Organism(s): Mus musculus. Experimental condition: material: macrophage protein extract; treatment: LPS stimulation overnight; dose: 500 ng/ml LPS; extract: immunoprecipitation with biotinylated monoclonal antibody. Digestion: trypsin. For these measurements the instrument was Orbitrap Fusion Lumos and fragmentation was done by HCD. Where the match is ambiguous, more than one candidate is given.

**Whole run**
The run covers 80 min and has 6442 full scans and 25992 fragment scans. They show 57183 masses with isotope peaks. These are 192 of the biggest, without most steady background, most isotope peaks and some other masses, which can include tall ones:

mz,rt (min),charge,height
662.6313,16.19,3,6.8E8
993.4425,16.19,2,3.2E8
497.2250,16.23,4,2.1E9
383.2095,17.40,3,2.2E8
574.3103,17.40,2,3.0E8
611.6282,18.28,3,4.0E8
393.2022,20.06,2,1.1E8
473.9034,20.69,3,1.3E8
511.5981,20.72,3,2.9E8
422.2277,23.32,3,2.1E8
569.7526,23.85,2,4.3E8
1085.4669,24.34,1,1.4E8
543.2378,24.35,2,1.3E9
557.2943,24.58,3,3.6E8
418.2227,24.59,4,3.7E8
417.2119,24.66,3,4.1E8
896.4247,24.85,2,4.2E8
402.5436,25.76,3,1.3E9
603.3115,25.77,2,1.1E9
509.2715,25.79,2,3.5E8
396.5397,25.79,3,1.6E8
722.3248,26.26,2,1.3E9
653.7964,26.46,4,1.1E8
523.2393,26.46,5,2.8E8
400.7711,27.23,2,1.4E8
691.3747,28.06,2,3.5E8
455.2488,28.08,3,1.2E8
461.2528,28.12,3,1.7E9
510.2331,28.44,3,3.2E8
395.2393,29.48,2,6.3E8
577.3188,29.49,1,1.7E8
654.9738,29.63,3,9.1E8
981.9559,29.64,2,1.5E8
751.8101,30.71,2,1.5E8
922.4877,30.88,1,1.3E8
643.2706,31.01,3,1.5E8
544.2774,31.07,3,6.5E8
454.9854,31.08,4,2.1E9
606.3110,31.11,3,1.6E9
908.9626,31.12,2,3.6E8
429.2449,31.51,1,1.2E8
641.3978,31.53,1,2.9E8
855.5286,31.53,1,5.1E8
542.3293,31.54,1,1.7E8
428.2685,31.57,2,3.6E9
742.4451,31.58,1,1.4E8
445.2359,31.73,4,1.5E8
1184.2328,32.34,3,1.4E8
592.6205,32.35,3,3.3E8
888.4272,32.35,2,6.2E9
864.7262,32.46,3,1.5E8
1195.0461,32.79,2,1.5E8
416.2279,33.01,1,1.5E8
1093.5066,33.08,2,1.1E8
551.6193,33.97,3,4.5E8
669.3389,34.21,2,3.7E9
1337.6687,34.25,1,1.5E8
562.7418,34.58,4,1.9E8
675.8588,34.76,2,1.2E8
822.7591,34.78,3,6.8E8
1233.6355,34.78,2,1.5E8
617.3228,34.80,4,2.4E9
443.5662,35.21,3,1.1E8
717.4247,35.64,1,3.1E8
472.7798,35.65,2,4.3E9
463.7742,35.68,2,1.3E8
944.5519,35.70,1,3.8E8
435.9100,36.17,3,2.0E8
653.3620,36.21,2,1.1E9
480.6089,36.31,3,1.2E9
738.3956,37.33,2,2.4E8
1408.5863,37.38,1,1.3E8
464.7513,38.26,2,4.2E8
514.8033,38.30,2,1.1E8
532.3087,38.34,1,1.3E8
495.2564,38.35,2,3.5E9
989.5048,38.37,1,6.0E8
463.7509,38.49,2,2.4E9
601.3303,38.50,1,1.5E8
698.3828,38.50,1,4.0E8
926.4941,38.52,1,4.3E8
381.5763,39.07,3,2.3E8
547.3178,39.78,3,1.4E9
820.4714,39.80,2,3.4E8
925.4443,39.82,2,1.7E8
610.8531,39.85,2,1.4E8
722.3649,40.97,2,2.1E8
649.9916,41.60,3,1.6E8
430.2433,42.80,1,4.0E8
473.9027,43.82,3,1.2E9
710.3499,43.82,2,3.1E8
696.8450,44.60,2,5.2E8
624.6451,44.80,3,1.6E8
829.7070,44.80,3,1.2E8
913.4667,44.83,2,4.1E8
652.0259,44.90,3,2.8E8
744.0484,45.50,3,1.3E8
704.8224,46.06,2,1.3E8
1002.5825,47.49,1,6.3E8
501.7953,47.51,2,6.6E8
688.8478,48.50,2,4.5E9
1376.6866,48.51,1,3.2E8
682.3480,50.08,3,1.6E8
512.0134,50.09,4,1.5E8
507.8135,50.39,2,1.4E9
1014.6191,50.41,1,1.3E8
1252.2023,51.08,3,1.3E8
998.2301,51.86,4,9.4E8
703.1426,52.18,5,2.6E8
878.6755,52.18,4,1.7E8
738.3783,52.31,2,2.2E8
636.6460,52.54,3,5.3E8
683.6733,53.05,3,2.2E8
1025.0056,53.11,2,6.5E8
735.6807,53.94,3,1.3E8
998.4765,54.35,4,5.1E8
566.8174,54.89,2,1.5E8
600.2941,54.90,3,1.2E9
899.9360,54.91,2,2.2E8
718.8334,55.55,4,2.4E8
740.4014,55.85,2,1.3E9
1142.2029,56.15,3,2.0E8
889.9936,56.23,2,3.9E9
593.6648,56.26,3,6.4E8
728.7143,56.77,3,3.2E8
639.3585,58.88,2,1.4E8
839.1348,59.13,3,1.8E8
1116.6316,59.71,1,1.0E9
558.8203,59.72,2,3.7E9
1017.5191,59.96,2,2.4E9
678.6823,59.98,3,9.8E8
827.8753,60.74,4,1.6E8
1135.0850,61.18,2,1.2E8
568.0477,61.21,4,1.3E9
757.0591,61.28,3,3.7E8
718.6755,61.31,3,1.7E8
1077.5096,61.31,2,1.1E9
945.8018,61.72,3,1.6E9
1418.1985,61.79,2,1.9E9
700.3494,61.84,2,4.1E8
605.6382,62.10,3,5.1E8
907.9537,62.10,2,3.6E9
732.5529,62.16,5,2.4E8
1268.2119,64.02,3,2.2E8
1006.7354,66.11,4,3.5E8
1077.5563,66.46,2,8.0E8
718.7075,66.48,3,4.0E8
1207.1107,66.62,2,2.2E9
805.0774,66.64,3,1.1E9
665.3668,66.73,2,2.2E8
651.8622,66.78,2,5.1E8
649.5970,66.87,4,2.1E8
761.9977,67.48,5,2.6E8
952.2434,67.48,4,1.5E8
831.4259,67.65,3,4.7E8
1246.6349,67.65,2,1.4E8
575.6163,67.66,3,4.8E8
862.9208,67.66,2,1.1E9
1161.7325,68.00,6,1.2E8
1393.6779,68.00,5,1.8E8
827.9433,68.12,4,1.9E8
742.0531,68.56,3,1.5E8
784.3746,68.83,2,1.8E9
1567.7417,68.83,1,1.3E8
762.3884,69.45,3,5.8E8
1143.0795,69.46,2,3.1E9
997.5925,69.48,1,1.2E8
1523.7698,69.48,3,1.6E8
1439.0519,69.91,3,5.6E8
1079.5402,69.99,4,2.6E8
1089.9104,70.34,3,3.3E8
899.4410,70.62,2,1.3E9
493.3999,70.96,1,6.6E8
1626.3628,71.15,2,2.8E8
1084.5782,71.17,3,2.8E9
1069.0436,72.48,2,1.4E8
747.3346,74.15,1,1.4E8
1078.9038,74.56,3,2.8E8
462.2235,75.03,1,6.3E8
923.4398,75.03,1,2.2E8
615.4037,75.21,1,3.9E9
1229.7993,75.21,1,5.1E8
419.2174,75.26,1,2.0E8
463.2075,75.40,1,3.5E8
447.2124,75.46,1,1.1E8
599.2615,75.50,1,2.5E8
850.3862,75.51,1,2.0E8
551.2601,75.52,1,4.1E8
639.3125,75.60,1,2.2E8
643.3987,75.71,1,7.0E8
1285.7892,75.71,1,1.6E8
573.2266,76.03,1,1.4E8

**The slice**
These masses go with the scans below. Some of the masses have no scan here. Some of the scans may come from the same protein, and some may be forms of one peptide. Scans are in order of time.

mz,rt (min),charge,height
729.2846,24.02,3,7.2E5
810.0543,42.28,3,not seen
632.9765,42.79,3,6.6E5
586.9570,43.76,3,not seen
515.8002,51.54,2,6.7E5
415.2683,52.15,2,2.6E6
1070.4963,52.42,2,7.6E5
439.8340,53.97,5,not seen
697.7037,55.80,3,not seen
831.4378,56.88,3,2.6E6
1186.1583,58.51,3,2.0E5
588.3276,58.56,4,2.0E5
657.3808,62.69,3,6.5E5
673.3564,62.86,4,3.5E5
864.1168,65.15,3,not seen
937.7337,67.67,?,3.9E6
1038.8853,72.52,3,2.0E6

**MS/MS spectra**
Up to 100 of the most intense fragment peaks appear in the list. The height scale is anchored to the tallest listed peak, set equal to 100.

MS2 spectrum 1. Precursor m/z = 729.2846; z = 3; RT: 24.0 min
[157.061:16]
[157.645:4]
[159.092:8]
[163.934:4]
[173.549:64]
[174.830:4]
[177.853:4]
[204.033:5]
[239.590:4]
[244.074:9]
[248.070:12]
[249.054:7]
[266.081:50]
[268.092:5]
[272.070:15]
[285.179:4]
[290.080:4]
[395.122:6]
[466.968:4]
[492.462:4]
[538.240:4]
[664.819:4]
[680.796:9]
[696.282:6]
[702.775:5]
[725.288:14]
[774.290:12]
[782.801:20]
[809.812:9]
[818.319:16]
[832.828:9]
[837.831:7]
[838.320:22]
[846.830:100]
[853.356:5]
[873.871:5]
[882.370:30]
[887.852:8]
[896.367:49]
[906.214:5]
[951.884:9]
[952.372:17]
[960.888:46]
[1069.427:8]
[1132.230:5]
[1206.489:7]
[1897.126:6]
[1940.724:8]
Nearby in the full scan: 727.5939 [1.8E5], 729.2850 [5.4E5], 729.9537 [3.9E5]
Fragment matches: b15++ = 846.830; y2+ = 266.081; b16++ = 896.367; b17++ = 960.888; b15-NH3++ = 838.320; b13++ = 782.801; b17-NH3++ = 952.372; b14++ = 818.319; internal EC(cam)-H2O = 272.070; b12++ = 725.288; b13-NH3++ = 774.290; y2-H2O+ = 248.070; b17-H2O++ = 951.884; b14-NH3++ = 809.812; b9+ = 1069.427; b16-NH3++ = 887.852; immonium W = 159.092; b10+ = 1206.489; b15-H2O++ = 837.831; b6+ = 696.282; y3+ = 395.122; internal EC(cam) = 290.080
What it could be:
1. NSWGNHNC(cam)VHNEDAGVEC(cam)S - 99%

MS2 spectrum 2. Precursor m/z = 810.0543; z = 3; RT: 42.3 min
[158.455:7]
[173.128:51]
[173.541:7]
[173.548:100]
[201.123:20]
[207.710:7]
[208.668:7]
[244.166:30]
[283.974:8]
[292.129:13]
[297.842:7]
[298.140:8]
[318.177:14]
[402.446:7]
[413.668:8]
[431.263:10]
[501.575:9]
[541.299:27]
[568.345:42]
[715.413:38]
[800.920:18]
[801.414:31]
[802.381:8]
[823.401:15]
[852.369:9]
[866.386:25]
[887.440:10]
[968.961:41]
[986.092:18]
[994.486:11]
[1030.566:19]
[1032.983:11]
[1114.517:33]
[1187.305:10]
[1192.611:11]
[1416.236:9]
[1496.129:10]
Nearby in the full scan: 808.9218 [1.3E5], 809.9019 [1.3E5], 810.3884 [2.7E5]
Fragment matches: a2+ = 173.128; y16++ = 968.961; y18++ = 1114.517; y2+ = 244.166; y5+ = 541.299; b2+ = 201.123; y14++ = 823.401; y17++ = 1032.983; y15++ = 887.440; internal PAE = 298.140
What it could be:
1. TVYQYQC(cam)TTWKGEELPAEPK - 90%

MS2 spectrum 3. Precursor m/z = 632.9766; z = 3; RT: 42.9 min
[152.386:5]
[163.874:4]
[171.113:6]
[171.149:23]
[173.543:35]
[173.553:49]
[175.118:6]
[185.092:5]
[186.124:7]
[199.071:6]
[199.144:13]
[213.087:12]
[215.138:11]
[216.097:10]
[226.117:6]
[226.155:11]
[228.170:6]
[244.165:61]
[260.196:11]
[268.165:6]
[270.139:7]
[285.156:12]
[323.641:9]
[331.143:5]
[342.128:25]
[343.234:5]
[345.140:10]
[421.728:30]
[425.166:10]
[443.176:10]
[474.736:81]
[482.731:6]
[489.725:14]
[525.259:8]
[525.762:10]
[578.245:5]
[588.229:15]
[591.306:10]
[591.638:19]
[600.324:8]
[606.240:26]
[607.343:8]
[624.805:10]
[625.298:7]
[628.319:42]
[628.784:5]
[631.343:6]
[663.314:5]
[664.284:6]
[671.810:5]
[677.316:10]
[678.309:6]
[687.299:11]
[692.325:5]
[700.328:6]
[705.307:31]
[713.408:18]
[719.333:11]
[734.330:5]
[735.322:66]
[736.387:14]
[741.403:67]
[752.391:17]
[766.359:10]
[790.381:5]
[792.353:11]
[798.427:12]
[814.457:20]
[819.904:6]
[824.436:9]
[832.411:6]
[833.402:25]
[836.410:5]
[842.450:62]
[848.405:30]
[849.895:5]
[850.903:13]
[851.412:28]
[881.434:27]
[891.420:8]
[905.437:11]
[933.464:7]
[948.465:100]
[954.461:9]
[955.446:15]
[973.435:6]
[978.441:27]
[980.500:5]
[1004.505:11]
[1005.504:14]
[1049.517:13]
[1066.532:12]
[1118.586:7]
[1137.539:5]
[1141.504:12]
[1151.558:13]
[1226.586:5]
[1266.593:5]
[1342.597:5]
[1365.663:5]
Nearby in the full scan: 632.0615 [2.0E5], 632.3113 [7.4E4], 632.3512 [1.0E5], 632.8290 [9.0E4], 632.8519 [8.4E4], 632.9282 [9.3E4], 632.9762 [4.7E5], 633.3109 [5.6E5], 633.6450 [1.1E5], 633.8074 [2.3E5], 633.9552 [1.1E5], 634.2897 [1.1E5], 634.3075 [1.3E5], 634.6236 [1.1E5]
Fragment matches: no assignments
What it could be: not identified

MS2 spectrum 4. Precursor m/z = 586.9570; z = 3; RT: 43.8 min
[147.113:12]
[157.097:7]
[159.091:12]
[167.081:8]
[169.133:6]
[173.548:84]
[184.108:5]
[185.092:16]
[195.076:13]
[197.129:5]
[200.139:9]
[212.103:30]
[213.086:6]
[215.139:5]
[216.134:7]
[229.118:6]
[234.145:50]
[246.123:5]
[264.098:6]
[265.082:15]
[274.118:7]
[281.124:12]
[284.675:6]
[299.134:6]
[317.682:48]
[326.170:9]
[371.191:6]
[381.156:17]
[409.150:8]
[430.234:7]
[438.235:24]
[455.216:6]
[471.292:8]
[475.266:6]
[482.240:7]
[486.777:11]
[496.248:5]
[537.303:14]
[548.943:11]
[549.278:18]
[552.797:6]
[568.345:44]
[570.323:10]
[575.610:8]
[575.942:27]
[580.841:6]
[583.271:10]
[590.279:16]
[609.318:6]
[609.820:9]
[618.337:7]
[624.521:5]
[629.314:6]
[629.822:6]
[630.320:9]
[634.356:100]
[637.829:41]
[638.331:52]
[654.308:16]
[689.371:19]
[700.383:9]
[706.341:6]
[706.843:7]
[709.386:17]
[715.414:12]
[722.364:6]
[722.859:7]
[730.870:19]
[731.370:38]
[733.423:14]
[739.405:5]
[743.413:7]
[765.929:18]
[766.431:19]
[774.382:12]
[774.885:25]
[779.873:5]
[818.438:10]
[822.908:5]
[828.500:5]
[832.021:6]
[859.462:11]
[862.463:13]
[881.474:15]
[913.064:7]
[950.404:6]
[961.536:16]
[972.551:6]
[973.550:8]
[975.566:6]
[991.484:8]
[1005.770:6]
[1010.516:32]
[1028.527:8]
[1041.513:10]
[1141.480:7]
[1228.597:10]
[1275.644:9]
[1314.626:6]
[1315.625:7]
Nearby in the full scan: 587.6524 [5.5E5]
Fragment matches: y12++ 13C = 638.331; y2+ = 234.145; y12++ = 637.829; b2+ = 212.103; y13++ = 730.870; y15+++ 13C = 549.278; y6+ = 590.279; b2-NH3+ = 195.076; y1+ = 147.113; immonium W = 159.091; b3-H2O+ = 281.124; y14++ = 774.382; y9++ = 486.777; y8+ = 859.462; y15+++ = 548.943; y2-H2O+ = 216.134; y8++ = 430.234; y9+ = 972.551; y12-NH3++ = 629.314; y11++ = 609.318; b3+ = 299.134; y15++ = 822.908; a2+ = 184.108
What it could be:
1. NPSWGNMILRPGSDSK - 99%

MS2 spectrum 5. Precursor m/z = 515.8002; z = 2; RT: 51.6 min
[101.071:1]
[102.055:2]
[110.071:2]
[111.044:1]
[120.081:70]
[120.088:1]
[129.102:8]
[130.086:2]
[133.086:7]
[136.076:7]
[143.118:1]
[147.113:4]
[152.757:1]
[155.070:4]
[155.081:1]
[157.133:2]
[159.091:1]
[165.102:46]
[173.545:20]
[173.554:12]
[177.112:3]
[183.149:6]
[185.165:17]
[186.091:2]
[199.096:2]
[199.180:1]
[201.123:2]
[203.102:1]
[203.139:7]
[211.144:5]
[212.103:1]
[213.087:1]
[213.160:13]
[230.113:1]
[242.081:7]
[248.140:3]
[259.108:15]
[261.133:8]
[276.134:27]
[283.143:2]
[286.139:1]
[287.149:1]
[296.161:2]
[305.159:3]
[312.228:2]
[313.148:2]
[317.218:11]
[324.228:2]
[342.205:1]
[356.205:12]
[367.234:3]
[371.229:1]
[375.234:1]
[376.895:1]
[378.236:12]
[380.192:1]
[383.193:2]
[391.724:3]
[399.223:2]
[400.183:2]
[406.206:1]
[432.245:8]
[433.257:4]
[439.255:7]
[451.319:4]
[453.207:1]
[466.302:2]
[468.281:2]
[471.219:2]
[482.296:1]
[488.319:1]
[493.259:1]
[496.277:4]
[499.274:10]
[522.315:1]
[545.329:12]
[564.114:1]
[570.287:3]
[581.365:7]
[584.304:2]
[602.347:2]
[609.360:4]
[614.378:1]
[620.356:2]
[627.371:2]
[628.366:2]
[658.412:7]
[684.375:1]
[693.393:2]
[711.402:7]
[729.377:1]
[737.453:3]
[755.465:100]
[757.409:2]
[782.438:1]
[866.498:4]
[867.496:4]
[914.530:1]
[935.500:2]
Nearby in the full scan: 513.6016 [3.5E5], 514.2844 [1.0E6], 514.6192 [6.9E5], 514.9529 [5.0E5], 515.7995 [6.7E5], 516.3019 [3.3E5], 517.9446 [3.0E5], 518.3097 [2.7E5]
Fragment matches: y7+ = 755.465; immonium F = 120.081; b2+ = 276.134; b2-NH3+ = 259.108; y7++ = 378.236; y5+ = 545.329; y3+ = 317.218; y4+ = 432.245; y1-H2O+ = 129.102; internal PLLD = 439.255; y6+ = 658.412; internal PL-CO = 183.149; internal PL = 211.144; internal PLLDGL = 609.360; y8-H2O++ = 433.257; y8-NH3+ = 866.498; internal PLLDG = 496.277; y1+ = 147.113; y7-H2O+ = 737.453; a2+ = 248.140; internal PLL = 324.228; y1-NH3+ = 130.086; internal LLDG = 399.223; immonium Q = 101.071; internal LDG = 286.139; internal LLD = 342.205
What it could be:
1. FQPLLDGLK - 99%

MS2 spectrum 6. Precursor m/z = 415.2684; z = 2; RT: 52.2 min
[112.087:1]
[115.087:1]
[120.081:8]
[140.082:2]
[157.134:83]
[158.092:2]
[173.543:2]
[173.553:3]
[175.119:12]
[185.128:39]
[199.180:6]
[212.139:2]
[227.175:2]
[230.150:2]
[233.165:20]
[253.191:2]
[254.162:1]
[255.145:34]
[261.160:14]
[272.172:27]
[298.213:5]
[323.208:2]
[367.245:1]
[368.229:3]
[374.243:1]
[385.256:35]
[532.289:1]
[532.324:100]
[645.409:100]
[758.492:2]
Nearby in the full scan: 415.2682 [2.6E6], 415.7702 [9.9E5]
Fragment matches: y5+ = 645.409; y4+ = 532.324; a2+ = 157.134; b2+ = 185.128; y3+ = 385.256; y2-NH3+ = 255.145; y2+ = 272.172; internal LF-CO = 233.165; internal LF = 261.160; y1+ = 175.119; immonium F = 120.081; internal LL-CO = 199.180; b3+ = 298.213; y3-NH3+ = 368.229; y1-NH3+ = 158.092; internal LL = 227.175; y6+ = 758.492; y5++ = 323.208; immonium R-NH3 = 112.087; y3-H2O+ = 367.245; y2-H2O+ = 254.162; internal LLF = 374.243
What it could be:
1. ALLFIPR - 99%

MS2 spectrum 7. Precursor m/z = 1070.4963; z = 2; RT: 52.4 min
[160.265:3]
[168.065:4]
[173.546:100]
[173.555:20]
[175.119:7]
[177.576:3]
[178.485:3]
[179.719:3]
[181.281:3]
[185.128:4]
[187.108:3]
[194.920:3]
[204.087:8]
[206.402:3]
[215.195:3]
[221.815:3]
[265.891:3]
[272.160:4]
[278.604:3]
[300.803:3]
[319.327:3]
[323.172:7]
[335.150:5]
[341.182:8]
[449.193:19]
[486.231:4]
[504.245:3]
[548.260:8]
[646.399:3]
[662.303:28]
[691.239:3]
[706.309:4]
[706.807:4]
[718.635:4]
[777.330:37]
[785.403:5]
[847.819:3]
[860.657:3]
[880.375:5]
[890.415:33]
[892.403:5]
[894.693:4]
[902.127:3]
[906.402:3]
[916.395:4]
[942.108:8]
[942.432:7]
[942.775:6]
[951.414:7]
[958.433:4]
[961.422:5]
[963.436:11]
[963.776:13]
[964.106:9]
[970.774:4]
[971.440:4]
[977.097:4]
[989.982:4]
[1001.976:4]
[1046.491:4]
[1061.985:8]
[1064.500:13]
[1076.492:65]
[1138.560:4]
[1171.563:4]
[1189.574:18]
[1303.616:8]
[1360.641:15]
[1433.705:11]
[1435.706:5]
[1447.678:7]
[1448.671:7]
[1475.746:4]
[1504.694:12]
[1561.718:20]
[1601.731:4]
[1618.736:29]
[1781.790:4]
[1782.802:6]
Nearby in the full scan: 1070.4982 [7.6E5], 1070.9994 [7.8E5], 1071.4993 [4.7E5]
Fragment matches: y8+ = 1076.492; y6+ = 777.330; y7+ = 890.415; y15+ = 1618.736; y5+ = 662.303; y14+ = 1561.718; y3+ = 449.193; y9+ = 1189.574; y11+ = 1360.641; b12+ = 1064.500; y13+ = 1504.694; precursor-NH3++ = 1061.985; y10+ = 1303.616; y4+ = 548.260; b4-H2O+ = 341.182; y12+ 13C = 1448.671; y1+ = 175.119; b11+ = 951.414; y12+ = 1447.678; y16+ 13C = 1782.802; y2+ = 335.150; y9-H2O+ = 1171.563; y16+ = 1781.790; b12-H2O+ = 1046.491; b2+ = 185.128; b3+ = 272.160; b5-H2O+ = 504.245
What it could be:
1. ALSSYGGGSGNIWLDNVNC(cam)R - 99%

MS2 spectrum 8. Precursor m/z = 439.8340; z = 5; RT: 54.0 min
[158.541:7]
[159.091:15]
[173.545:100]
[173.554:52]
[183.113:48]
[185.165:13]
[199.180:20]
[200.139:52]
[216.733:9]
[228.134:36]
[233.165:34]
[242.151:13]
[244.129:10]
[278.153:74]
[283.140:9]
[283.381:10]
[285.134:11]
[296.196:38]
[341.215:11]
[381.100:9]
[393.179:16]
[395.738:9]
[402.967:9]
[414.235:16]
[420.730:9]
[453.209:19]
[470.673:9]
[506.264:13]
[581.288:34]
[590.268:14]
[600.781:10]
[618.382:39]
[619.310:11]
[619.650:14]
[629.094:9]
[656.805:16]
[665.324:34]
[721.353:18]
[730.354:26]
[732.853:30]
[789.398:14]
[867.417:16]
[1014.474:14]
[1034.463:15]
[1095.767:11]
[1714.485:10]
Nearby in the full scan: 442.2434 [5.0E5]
Fragment matches: y2+ = 278.153; a2+ = 200.139; b2+ = 228.134; y14+++ = 581.288; y6+ = 730.354; internal SHLD = 453.209; y11++ = 721.353; y7+ = 867.417; internal IGDK = 414.235; y3+ = 393.179; immonium W = 159.091; y8+ = 1014.474; y4+ = 506.264; b3+ = 341.215; y9++ = 600.781
What it could be:
1. LNLIGDKLQWFHSHLDMK - 99%

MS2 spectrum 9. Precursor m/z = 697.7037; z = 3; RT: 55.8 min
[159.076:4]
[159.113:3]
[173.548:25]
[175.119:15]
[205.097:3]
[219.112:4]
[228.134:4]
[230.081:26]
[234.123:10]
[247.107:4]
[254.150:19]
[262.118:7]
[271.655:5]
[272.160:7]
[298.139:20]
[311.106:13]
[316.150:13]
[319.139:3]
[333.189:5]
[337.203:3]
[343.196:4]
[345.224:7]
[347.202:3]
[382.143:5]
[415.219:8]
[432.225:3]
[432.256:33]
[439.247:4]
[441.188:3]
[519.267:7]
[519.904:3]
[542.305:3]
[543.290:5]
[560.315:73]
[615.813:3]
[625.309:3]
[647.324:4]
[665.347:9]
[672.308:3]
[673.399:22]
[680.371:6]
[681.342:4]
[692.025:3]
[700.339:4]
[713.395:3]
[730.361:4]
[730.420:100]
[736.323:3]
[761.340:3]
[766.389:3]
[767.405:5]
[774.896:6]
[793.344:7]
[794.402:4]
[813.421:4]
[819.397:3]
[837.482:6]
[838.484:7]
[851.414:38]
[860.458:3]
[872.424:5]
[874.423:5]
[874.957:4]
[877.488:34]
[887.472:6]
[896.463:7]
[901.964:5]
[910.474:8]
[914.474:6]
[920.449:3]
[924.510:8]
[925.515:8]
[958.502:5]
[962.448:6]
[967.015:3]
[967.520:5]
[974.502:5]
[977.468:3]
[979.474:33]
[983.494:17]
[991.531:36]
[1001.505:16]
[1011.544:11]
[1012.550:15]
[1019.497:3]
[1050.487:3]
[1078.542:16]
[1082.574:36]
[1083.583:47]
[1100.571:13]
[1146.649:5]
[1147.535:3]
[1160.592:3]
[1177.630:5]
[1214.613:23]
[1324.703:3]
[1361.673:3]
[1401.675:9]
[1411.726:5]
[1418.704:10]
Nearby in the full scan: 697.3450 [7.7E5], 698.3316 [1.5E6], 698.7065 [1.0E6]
Fragment matches: y7+ = 730.420; y5+ = 560.315; y9+ = 991.531; y8+ = 877.488; y4+ = 432.256; b12+ = 1214.613; y6+ = 673.399; b3-H2O+ = 254.150; b10-H2O+ = 983.494; b10+ = 1001.505; y1+ = 175.119; b11+ = 1100.571; b14+ = 1418.704; internal NF-CO = 234.123; b14-NH3+ = 1401.675; y17++ = 910.474; y3+ = 345.224; internal NF = 262.118; b9-H2O+ = 896.463; b3+ = 272.160; b9+ = 914.474; b7+ = 680.371; y14++ = 774.896; y17-NH3++ = 901.964; y5-NH3+ = 543.290; y9-NH3+ = 974.502; y18++ 13C = 967.520; y18-NH3++ = 958.502; y5-H2O++ = 271.655; y11+ = 1177.630; b8+ = 767.405; y13+ = 1411.726; y16++ = 874.957; y8++ = 439.247; b2+ = 159.076; b4+ = 343.196; b13++ = 681.342; y5-H2O+ = 542.305; internal NFG = 319.139; y6++ = 337.203; internal FG = 205.097; b13+ = 1361.673; y7-NH3+ = 713.395; y18++ = 967.015; precursor-NH3+++ = 692.025; internal NFGI = 432.225; y8-NH3+ = 860.458; y12+ = 1324.703
What it could be:
1. GTLASIHSFSVNFGIQSAVR - 99%
Apparently also in the isolation window: YM(ox)ASSYLTLTAR (2+), giving b2+ = 311.106; y3+ = 347.202; b3+ = 382.143; y7+ = 837.482; y8+ = 924.510; y9+ = 1011.544; b10+ = 1147.535

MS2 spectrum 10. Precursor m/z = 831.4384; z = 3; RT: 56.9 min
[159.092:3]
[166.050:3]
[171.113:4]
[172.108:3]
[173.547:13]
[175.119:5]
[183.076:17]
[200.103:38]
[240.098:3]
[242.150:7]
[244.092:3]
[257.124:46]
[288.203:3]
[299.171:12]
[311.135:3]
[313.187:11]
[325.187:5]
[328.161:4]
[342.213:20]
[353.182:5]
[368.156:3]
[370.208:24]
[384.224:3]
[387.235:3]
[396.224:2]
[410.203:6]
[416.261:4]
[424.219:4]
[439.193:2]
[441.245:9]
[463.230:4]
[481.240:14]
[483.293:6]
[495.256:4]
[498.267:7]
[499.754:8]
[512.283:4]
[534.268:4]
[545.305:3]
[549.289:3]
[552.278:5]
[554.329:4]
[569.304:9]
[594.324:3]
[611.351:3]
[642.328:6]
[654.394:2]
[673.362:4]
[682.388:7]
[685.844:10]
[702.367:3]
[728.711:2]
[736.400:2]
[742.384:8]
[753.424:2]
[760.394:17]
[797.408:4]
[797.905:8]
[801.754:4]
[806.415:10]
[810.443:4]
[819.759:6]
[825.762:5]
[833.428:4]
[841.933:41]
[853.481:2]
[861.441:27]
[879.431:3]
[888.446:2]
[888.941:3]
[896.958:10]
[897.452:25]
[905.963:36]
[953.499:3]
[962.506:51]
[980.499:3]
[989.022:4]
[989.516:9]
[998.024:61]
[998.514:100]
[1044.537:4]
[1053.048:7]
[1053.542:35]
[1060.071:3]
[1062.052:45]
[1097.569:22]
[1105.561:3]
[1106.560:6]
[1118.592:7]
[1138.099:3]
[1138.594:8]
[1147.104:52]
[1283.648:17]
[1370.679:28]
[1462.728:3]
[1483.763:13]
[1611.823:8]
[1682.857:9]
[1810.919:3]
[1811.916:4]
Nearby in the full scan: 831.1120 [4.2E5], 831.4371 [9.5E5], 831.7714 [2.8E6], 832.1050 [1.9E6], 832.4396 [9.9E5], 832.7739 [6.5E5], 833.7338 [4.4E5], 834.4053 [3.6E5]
Fragment matches: y17++ = 998.024; y20++ = 1147.104; y16++ = 962.506; b3+ = 257.124; y18++ = 1062.052; y14++ = 841.933; b2+ = 200.103; y15++ = 905.963; y18-NH3++ = 1053.542; y11+ = 1370.679; y7+ = 861.441; y15-NH3++ = 897.452; b4+ = 370.208; y9+ = 1097.569; a4+ = 342.213; b2-NH3+ = 183.076; y10+ = 1283.648; y6+ = 760.394; b5-NH3+ = 481.240; y12+ = 1483.763; internal QGL = 299.171; internal LQA = 313.187; y15-H2O++ = 896.958; y13++ = 806.415; y11++ = 685.844; b6+ = 569.304; y17-NH3++ = 989.516; y14+ = 1682.857; internal QALQ = 441.245; y13+ = 1611.823; y20-NH3++ = 1138.594; y8++ = 499.754; y12++ = 742.384; y13-NH3++ = 797.905; y18-H2O++ = 1053.048; b7+ = 682.388; y19++ = 1118.592; b5+ = 498.267; internal LQ = 242.150; y10++ = 642.328; precursor-NH3+++ = 825.762; y1+ = 175.119; b4-NH3+ = 353.182; b6-NH3+ = 552.278; y5+ = 673.362; y3+ = 416.261; internal QAQ = 328.161; y13-H2O++ = 797.408; y15+ 13C = 1811.916; b8+ = 810.443; internal GL = 171.113; y17-H2O++ = 989.022; y20-H2O++ = 1138.099; b3-NH3+ = 240.098; y16-H2O++ = 953.499; y4+ = 545.305; immonium W = 159.092; y15+ = 1810.919; y9++ = 549.289; y8-H2O+ = 980.499; y2+ = 288.203; a2+ = 172.108; internal ALQA = 384.224; a7+ = 654.394
What it could be:
1. AQGLQALQAQLSWVHTSQEQLR - 99%

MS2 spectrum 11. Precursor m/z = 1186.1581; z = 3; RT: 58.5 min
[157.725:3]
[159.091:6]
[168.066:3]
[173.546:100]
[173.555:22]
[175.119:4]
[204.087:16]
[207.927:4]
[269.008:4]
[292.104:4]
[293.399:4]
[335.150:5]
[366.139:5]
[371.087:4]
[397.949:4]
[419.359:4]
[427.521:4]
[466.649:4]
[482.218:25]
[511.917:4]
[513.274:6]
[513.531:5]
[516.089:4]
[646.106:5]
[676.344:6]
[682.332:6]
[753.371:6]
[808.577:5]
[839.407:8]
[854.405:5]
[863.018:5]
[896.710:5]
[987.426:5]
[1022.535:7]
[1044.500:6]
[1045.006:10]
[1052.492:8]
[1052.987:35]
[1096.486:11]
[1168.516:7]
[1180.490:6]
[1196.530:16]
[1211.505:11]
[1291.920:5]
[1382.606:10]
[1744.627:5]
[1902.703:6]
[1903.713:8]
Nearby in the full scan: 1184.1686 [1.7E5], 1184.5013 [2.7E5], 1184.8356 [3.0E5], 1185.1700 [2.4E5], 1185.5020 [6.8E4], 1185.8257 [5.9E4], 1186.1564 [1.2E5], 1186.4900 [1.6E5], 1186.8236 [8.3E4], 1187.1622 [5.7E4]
Fragment matches: y3+ = 482.218; b10+ = 1196.530; y10+ = 1211.505; y9+ = 1096.486; b11+ = 1382.606; b7+ = 839.407; y15+ 13C = 1903.713; immonium W = 159.091; b6+ = 676.344; y6+ = 753.371; b5+ = 513.274; y5+ = 682.332; y15+ = 1902.703; y2+ = 335.150; y1+ = 175.119
What it could be:
1. GRAEVYYNNEWGTIC(cam)DDDWDNNDATVFC(cam)R picked at isotope +1 - 90%

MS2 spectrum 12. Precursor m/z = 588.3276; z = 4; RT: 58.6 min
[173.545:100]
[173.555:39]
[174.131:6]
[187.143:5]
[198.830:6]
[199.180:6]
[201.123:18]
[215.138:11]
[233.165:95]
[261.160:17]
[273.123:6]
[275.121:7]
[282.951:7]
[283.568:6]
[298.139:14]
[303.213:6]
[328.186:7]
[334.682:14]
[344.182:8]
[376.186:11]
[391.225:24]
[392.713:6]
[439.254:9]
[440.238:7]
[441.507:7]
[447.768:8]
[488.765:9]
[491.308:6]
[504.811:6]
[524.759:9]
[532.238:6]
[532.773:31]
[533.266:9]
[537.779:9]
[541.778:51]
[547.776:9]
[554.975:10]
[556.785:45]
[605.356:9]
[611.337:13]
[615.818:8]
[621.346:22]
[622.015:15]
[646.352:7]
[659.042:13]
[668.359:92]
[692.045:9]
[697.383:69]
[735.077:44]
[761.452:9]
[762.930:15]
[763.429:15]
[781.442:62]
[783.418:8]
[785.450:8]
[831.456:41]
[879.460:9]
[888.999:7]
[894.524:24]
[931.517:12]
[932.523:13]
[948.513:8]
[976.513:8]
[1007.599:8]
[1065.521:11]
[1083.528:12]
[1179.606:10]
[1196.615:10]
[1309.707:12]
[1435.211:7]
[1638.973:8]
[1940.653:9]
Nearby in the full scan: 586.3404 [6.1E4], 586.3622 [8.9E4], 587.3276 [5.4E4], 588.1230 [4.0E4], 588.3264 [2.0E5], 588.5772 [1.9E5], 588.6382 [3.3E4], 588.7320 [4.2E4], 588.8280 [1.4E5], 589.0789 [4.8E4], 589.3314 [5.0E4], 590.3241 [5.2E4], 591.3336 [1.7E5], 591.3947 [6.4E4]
Fragment matches: a2+ = 233.165; y6+ = 668.359; y19+++ = 697.383; y7+ = 781.442; y20+++ = 735.077; y15++ = 831.456; y8+ = 894.524; y7++ = 391.225; y17+++ = 621.346; internal LS = 201.123; b2+ = 261.160; y14++ 13C = 763.429; y14++ = 762.930; y6++ = 334.682; y18+++ = 659.042; y5+ = 611.337; y17++ = 931.517; b3+ = 376.186; internal TL = 215.138; y8-NH3++ = 439.254; y11++ = 605.356; y8++ = 447.768; y2+ = 303.213; internal TL-CO = 187.143
What it could be:
1. FLDLSLHDTVTTLILGGHNKR - 99%

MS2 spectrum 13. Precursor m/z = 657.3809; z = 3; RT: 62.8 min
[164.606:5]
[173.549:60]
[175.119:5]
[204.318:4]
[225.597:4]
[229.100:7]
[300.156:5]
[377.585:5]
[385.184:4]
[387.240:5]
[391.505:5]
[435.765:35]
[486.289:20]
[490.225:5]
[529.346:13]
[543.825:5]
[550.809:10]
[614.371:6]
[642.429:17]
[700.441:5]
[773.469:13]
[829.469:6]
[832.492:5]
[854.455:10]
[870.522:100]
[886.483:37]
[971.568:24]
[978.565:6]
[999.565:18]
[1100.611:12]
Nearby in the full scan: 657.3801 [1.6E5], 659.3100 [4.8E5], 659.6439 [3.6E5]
Fragment matches: y7+ = 870.522; b10+ = 886.483; y7++ = 435.765; y8+ = 971.568; y8++ = 486.289; b11+ = 999.565; y5+ = 642.429; y6+ = 773.469; y4+ = 529.346; b12+ = 1100.611; b12++ = 550.809; internal PM = 229.100; b9+ = 829.469; b6+ = 614.371; y6++ = 387.240; y1+ = 175.119
What it could be:
1. KLGMIAGGTGITPMLQLIR - 99%

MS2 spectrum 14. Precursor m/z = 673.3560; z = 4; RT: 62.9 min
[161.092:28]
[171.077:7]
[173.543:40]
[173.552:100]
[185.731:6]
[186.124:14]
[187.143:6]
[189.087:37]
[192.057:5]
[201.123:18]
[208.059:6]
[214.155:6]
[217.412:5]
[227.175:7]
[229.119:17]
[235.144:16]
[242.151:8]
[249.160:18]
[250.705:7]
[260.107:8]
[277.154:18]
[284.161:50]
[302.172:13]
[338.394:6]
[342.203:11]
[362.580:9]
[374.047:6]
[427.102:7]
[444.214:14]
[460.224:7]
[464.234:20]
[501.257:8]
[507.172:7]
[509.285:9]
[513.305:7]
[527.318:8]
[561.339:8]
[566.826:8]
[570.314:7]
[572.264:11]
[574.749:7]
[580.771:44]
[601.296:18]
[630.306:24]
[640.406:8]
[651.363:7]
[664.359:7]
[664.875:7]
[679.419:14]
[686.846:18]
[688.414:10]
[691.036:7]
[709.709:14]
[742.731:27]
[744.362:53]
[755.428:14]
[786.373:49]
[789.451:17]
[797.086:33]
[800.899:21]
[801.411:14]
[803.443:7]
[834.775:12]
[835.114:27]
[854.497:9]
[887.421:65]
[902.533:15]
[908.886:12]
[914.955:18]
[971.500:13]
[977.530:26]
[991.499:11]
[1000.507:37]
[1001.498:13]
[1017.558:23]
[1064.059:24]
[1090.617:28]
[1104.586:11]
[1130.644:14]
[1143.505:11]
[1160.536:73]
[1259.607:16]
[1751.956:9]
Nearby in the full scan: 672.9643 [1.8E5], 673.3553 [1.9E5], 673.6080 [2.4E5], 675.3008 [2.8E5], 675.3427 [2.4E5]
Fragment matches: y10+ = 1160.536; y8+ = 887.421; y13++ = 744.362; b3-H2O+ = 284.161; y7+ = 786.373; y10++ = 580.771; y9+ = 1000.507; b2+ = 189.087; y21+++ = 797.086; b10+ = 1090.617; a2+ = 161.092; y22+++ 13C = 835.114; y20+++ = 742.731; b9+ = 977.530; y19++ = 1064.059; y11++ = 630.306; y14++ = 800.899; y4+ = 464.234; y12++ = 686.846; y16++ = 914.955; y5+ = 601.296; internal IY-CO = 249.160; internal IY = 277.154; internal LD-CO = 201.123; internal LD = 229.119; y11+ = 1259.607; y8++ = 444.214; internal GK = 186.124; y19+++ = 709.709; b3+ = 302.172; y17++ = 971.500; y22+++ = 834.775; y10-NH3+ = 1143.505; y20-H2O++ = 1104.586; internal LDI = 342.203; y10-NH3++ = 572.264; internal VC(cam) = 260.107; b2-H2O+ = 171.077; internal II = 227.175
What it could be:
1. STIYVGKLDIIDLVC(cam)LTGQHSTEK - 99%

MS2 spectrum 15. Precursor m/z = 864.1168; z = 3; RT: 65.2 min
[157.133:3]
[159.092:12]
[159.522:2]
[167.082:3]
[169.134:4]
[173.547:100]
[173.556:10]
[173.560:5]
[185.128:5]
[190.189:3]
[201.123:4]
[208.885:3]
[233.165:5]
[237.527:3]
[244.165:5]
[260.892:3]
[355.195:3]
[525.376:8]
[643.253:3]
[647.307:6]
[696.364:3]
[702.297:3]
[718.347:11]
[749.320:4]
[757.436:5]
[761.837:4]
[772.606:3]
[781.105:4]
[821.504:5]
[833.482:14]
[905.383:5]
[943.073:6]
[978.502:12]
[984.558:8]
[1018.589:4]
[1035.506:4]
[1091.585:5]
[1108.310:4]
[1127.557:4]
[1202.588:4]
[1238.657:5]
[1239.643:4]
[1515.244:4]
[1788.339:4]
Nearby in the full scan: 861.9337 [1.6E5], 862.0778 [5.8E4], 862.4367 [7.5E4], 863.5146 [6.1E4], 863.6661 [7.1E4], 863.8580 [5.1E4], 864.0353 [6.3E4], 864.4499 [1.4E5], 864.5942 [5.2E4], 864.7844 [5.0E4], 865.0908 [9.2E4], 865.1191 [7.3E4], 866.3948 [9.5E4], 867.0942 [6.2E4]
Fragment matches: y8+ = 978.502; y6+ = 718.347; b5+ = 525.376; y5+ = 647.307; y10+ = 1238.657; y9+ = 1091.585; b2+ = 185.128; a2+ = 157.133
What it could be:
1. AILKVPEDPTQC(cam)FLLFANQTER - 90%

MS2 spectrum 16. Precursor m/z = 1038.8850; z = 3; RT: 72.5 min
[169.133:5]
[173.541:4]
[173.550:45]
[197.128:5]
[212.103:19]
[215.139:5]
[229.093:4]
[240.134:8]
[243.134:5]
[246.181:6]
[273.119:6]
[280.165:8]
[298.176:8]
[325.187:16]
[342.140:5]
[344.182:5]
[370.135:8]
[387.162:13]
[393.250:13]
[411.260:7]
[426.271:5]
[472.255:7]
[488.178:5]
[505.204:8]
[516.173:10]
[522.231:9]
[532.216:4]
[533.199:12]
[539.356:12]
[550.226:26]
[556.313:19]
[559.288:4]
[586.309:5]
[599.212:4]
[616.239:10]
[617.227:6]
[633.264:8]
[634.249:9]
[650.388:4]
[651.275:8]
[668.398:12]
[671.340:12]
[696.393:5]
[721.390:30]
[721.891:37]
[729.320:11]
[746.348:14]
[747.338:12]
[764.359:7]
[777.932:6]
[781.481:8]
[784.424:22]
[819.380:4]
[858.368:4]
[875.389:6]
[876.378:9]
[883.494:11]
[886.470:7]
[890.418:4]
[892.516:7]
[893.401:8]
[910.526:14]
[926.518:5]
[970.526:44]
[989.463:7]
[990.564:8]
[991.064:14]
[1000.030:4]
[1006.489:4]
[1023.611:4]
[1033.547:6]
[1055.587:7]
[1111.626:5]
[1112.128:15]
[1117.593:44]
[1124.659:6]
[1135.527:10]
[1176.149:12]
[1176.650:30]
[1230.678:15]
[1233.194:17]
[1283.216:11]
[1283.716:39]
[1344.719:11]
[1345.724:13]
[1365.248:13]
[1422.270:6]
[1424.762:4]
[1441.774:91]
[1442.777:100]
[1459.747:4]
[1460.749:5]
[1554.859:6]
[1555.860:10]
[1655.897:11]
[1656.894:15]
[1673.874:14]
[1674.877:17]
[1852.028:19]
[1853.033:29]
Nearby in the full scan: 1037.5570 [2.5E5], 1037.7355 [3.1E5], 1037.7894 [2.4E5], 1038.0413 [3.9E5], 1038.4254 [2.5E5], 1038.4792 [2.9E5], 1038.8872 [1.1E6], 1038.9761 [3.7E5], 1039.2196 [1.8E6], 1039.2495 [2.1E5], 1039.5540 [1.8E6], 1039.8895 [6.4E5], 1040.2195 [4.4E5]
Fragment matches: y12+ 13C = 1442.777; y12+ = 1441.774; y8+ = 970.526; y9+ = 1117.593; y12++ 13C = 721.891; y20++ 13C = 1176.650; y12++ = 721.390; y16+ 13C = 1853.033; b5+ = 550.226; y6+ = 784.424; y16+ = 1852.028; internal PN = 212.103; y4+ = 556.313; b15+ 13C = 1674.877; internal LPN = 325.187; y14+ 13C = 1656.894; y10+ = 1230.678; y17++ 13C = 991.064; b7-H2O+ = 746.348; b15+ = 1673.874; b4+ = 387.162; y11+ 13C = 1345.724; y3+ = 393.250; y20++ = 1176.149; b5-NH3+ = 533.199; y5+ = 671.340; b7-NH3+ = 747.338; y11+ = 1344.719; y22++ = 1283.216; y7+ = 883.494; y14+ = 1655.897; y13+ 13C = 1555.860; b10+ = 1135.527; b8-NH3+ = 876.378; a5+ = 522.231; b6-NH3+ = 634.249; internal PVT = 298.176; b8+ = 893.401; b6+ = 651.275; b6-H2O+ = 633.264; y17++ = 990.564; b4-NH3+ = 370.135; internal PVT-H2O = 280.165; b9-NH3+ = 989.463; internal PNLF = 472.255; internal PVTL = 411.260; b7+ = 764.359; y2+ = 246.181; y13+ = 1554.859; b3+ = 273.119; y13++ = 777.932; b8-H2O+ = 875.389; y3++ = 197.128; y16++ = 926.518; b13+ 13C = 1460.749; internal KPVT = 426.271; internal TIE = 344.182; y19++ = 1111.626; internal IE = 243.134; internal TI = 215.139; b13+ = 1459.747; b9+ = 1006.489; b5-H2O+ = 532.216; internal PNLFS = 559.288; internal NN = 229.093
What it could be:
1. TGNNYTIELEKPVTLPNLFSVIDYFVK - 99%

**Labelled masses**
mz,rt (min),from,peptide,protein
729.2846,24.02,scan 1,NSWGNHNC(cam)VHNEDAGVEC(cam)S,Marco
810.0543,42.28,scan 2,TVYQYQC(cam)TTWKGEELPAEPK,Ptprc
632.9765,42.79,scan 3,unknown,-
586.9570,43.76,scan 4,NPSWGNMILRPGSDSK,Stap1
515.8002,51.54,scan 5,FQPLLDGLK,Diaph1
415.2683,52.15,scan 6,ALLFIPR,Hsp90ab1 (or a close relative)
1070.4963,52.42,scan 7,ALSSYGGGSGNIWLDNVNC(cam)R,Marco
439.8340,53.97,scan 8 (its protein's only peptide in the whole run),LNLIGDKLQWFHSHLDMK,Tma16 (rests on one peptide)
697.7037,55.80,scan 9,GTLASIHSFSVNFGIQSAVR,Prg2
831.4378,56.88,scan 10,AQGLQALQAQLSWVHTSQEQLR,Marco
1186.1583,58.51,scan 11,GRAEVYYNNEWGTIC(cam)DDDWDNNDATVFC(cam)R picked at isotope +1,Marco
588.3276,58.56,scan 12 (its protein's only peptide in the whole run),FLDLSLHDTVTTLILGGHNKR,Vps16 (rests on one peptide)
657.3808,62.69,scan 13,KLGMIAGGTGITPMLQLIR,Cyb5r1
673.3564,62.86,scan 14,STIYVGKLDIIDLVC(cam)LTGQHSTEK,Stap1
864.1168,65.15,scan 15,AILKVPEDPTQC(cam)FLLFANQTER,Cyb5r1
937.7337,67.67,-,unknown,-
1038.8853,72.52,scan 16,TGNNYTIELEKPVTLPNLFSVIDYFVK,Stap1

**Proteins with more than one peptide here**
- Scans 1, 7, 10 and 11: 4 peptides of Macrophage receptor MARCO (Marco, Q60754). These scans cover residues 112-133, 432-460, 469-488 and 500-518 of its 518 residues.
- Scans 4, 14 and 16: 3 peptides of Signal-transducing adaptor protein 1 (Stap1, Q9JM90). These scans cover residues 62-85, 196-211 and 234-260 of its 297 residues.
- Scans 13 and 15: 2 peptides of NADH-cytochrome b5 reductase 1 (Cyb5r1, Q9DB73). These scans cover residues 178-218 of its 305 residues.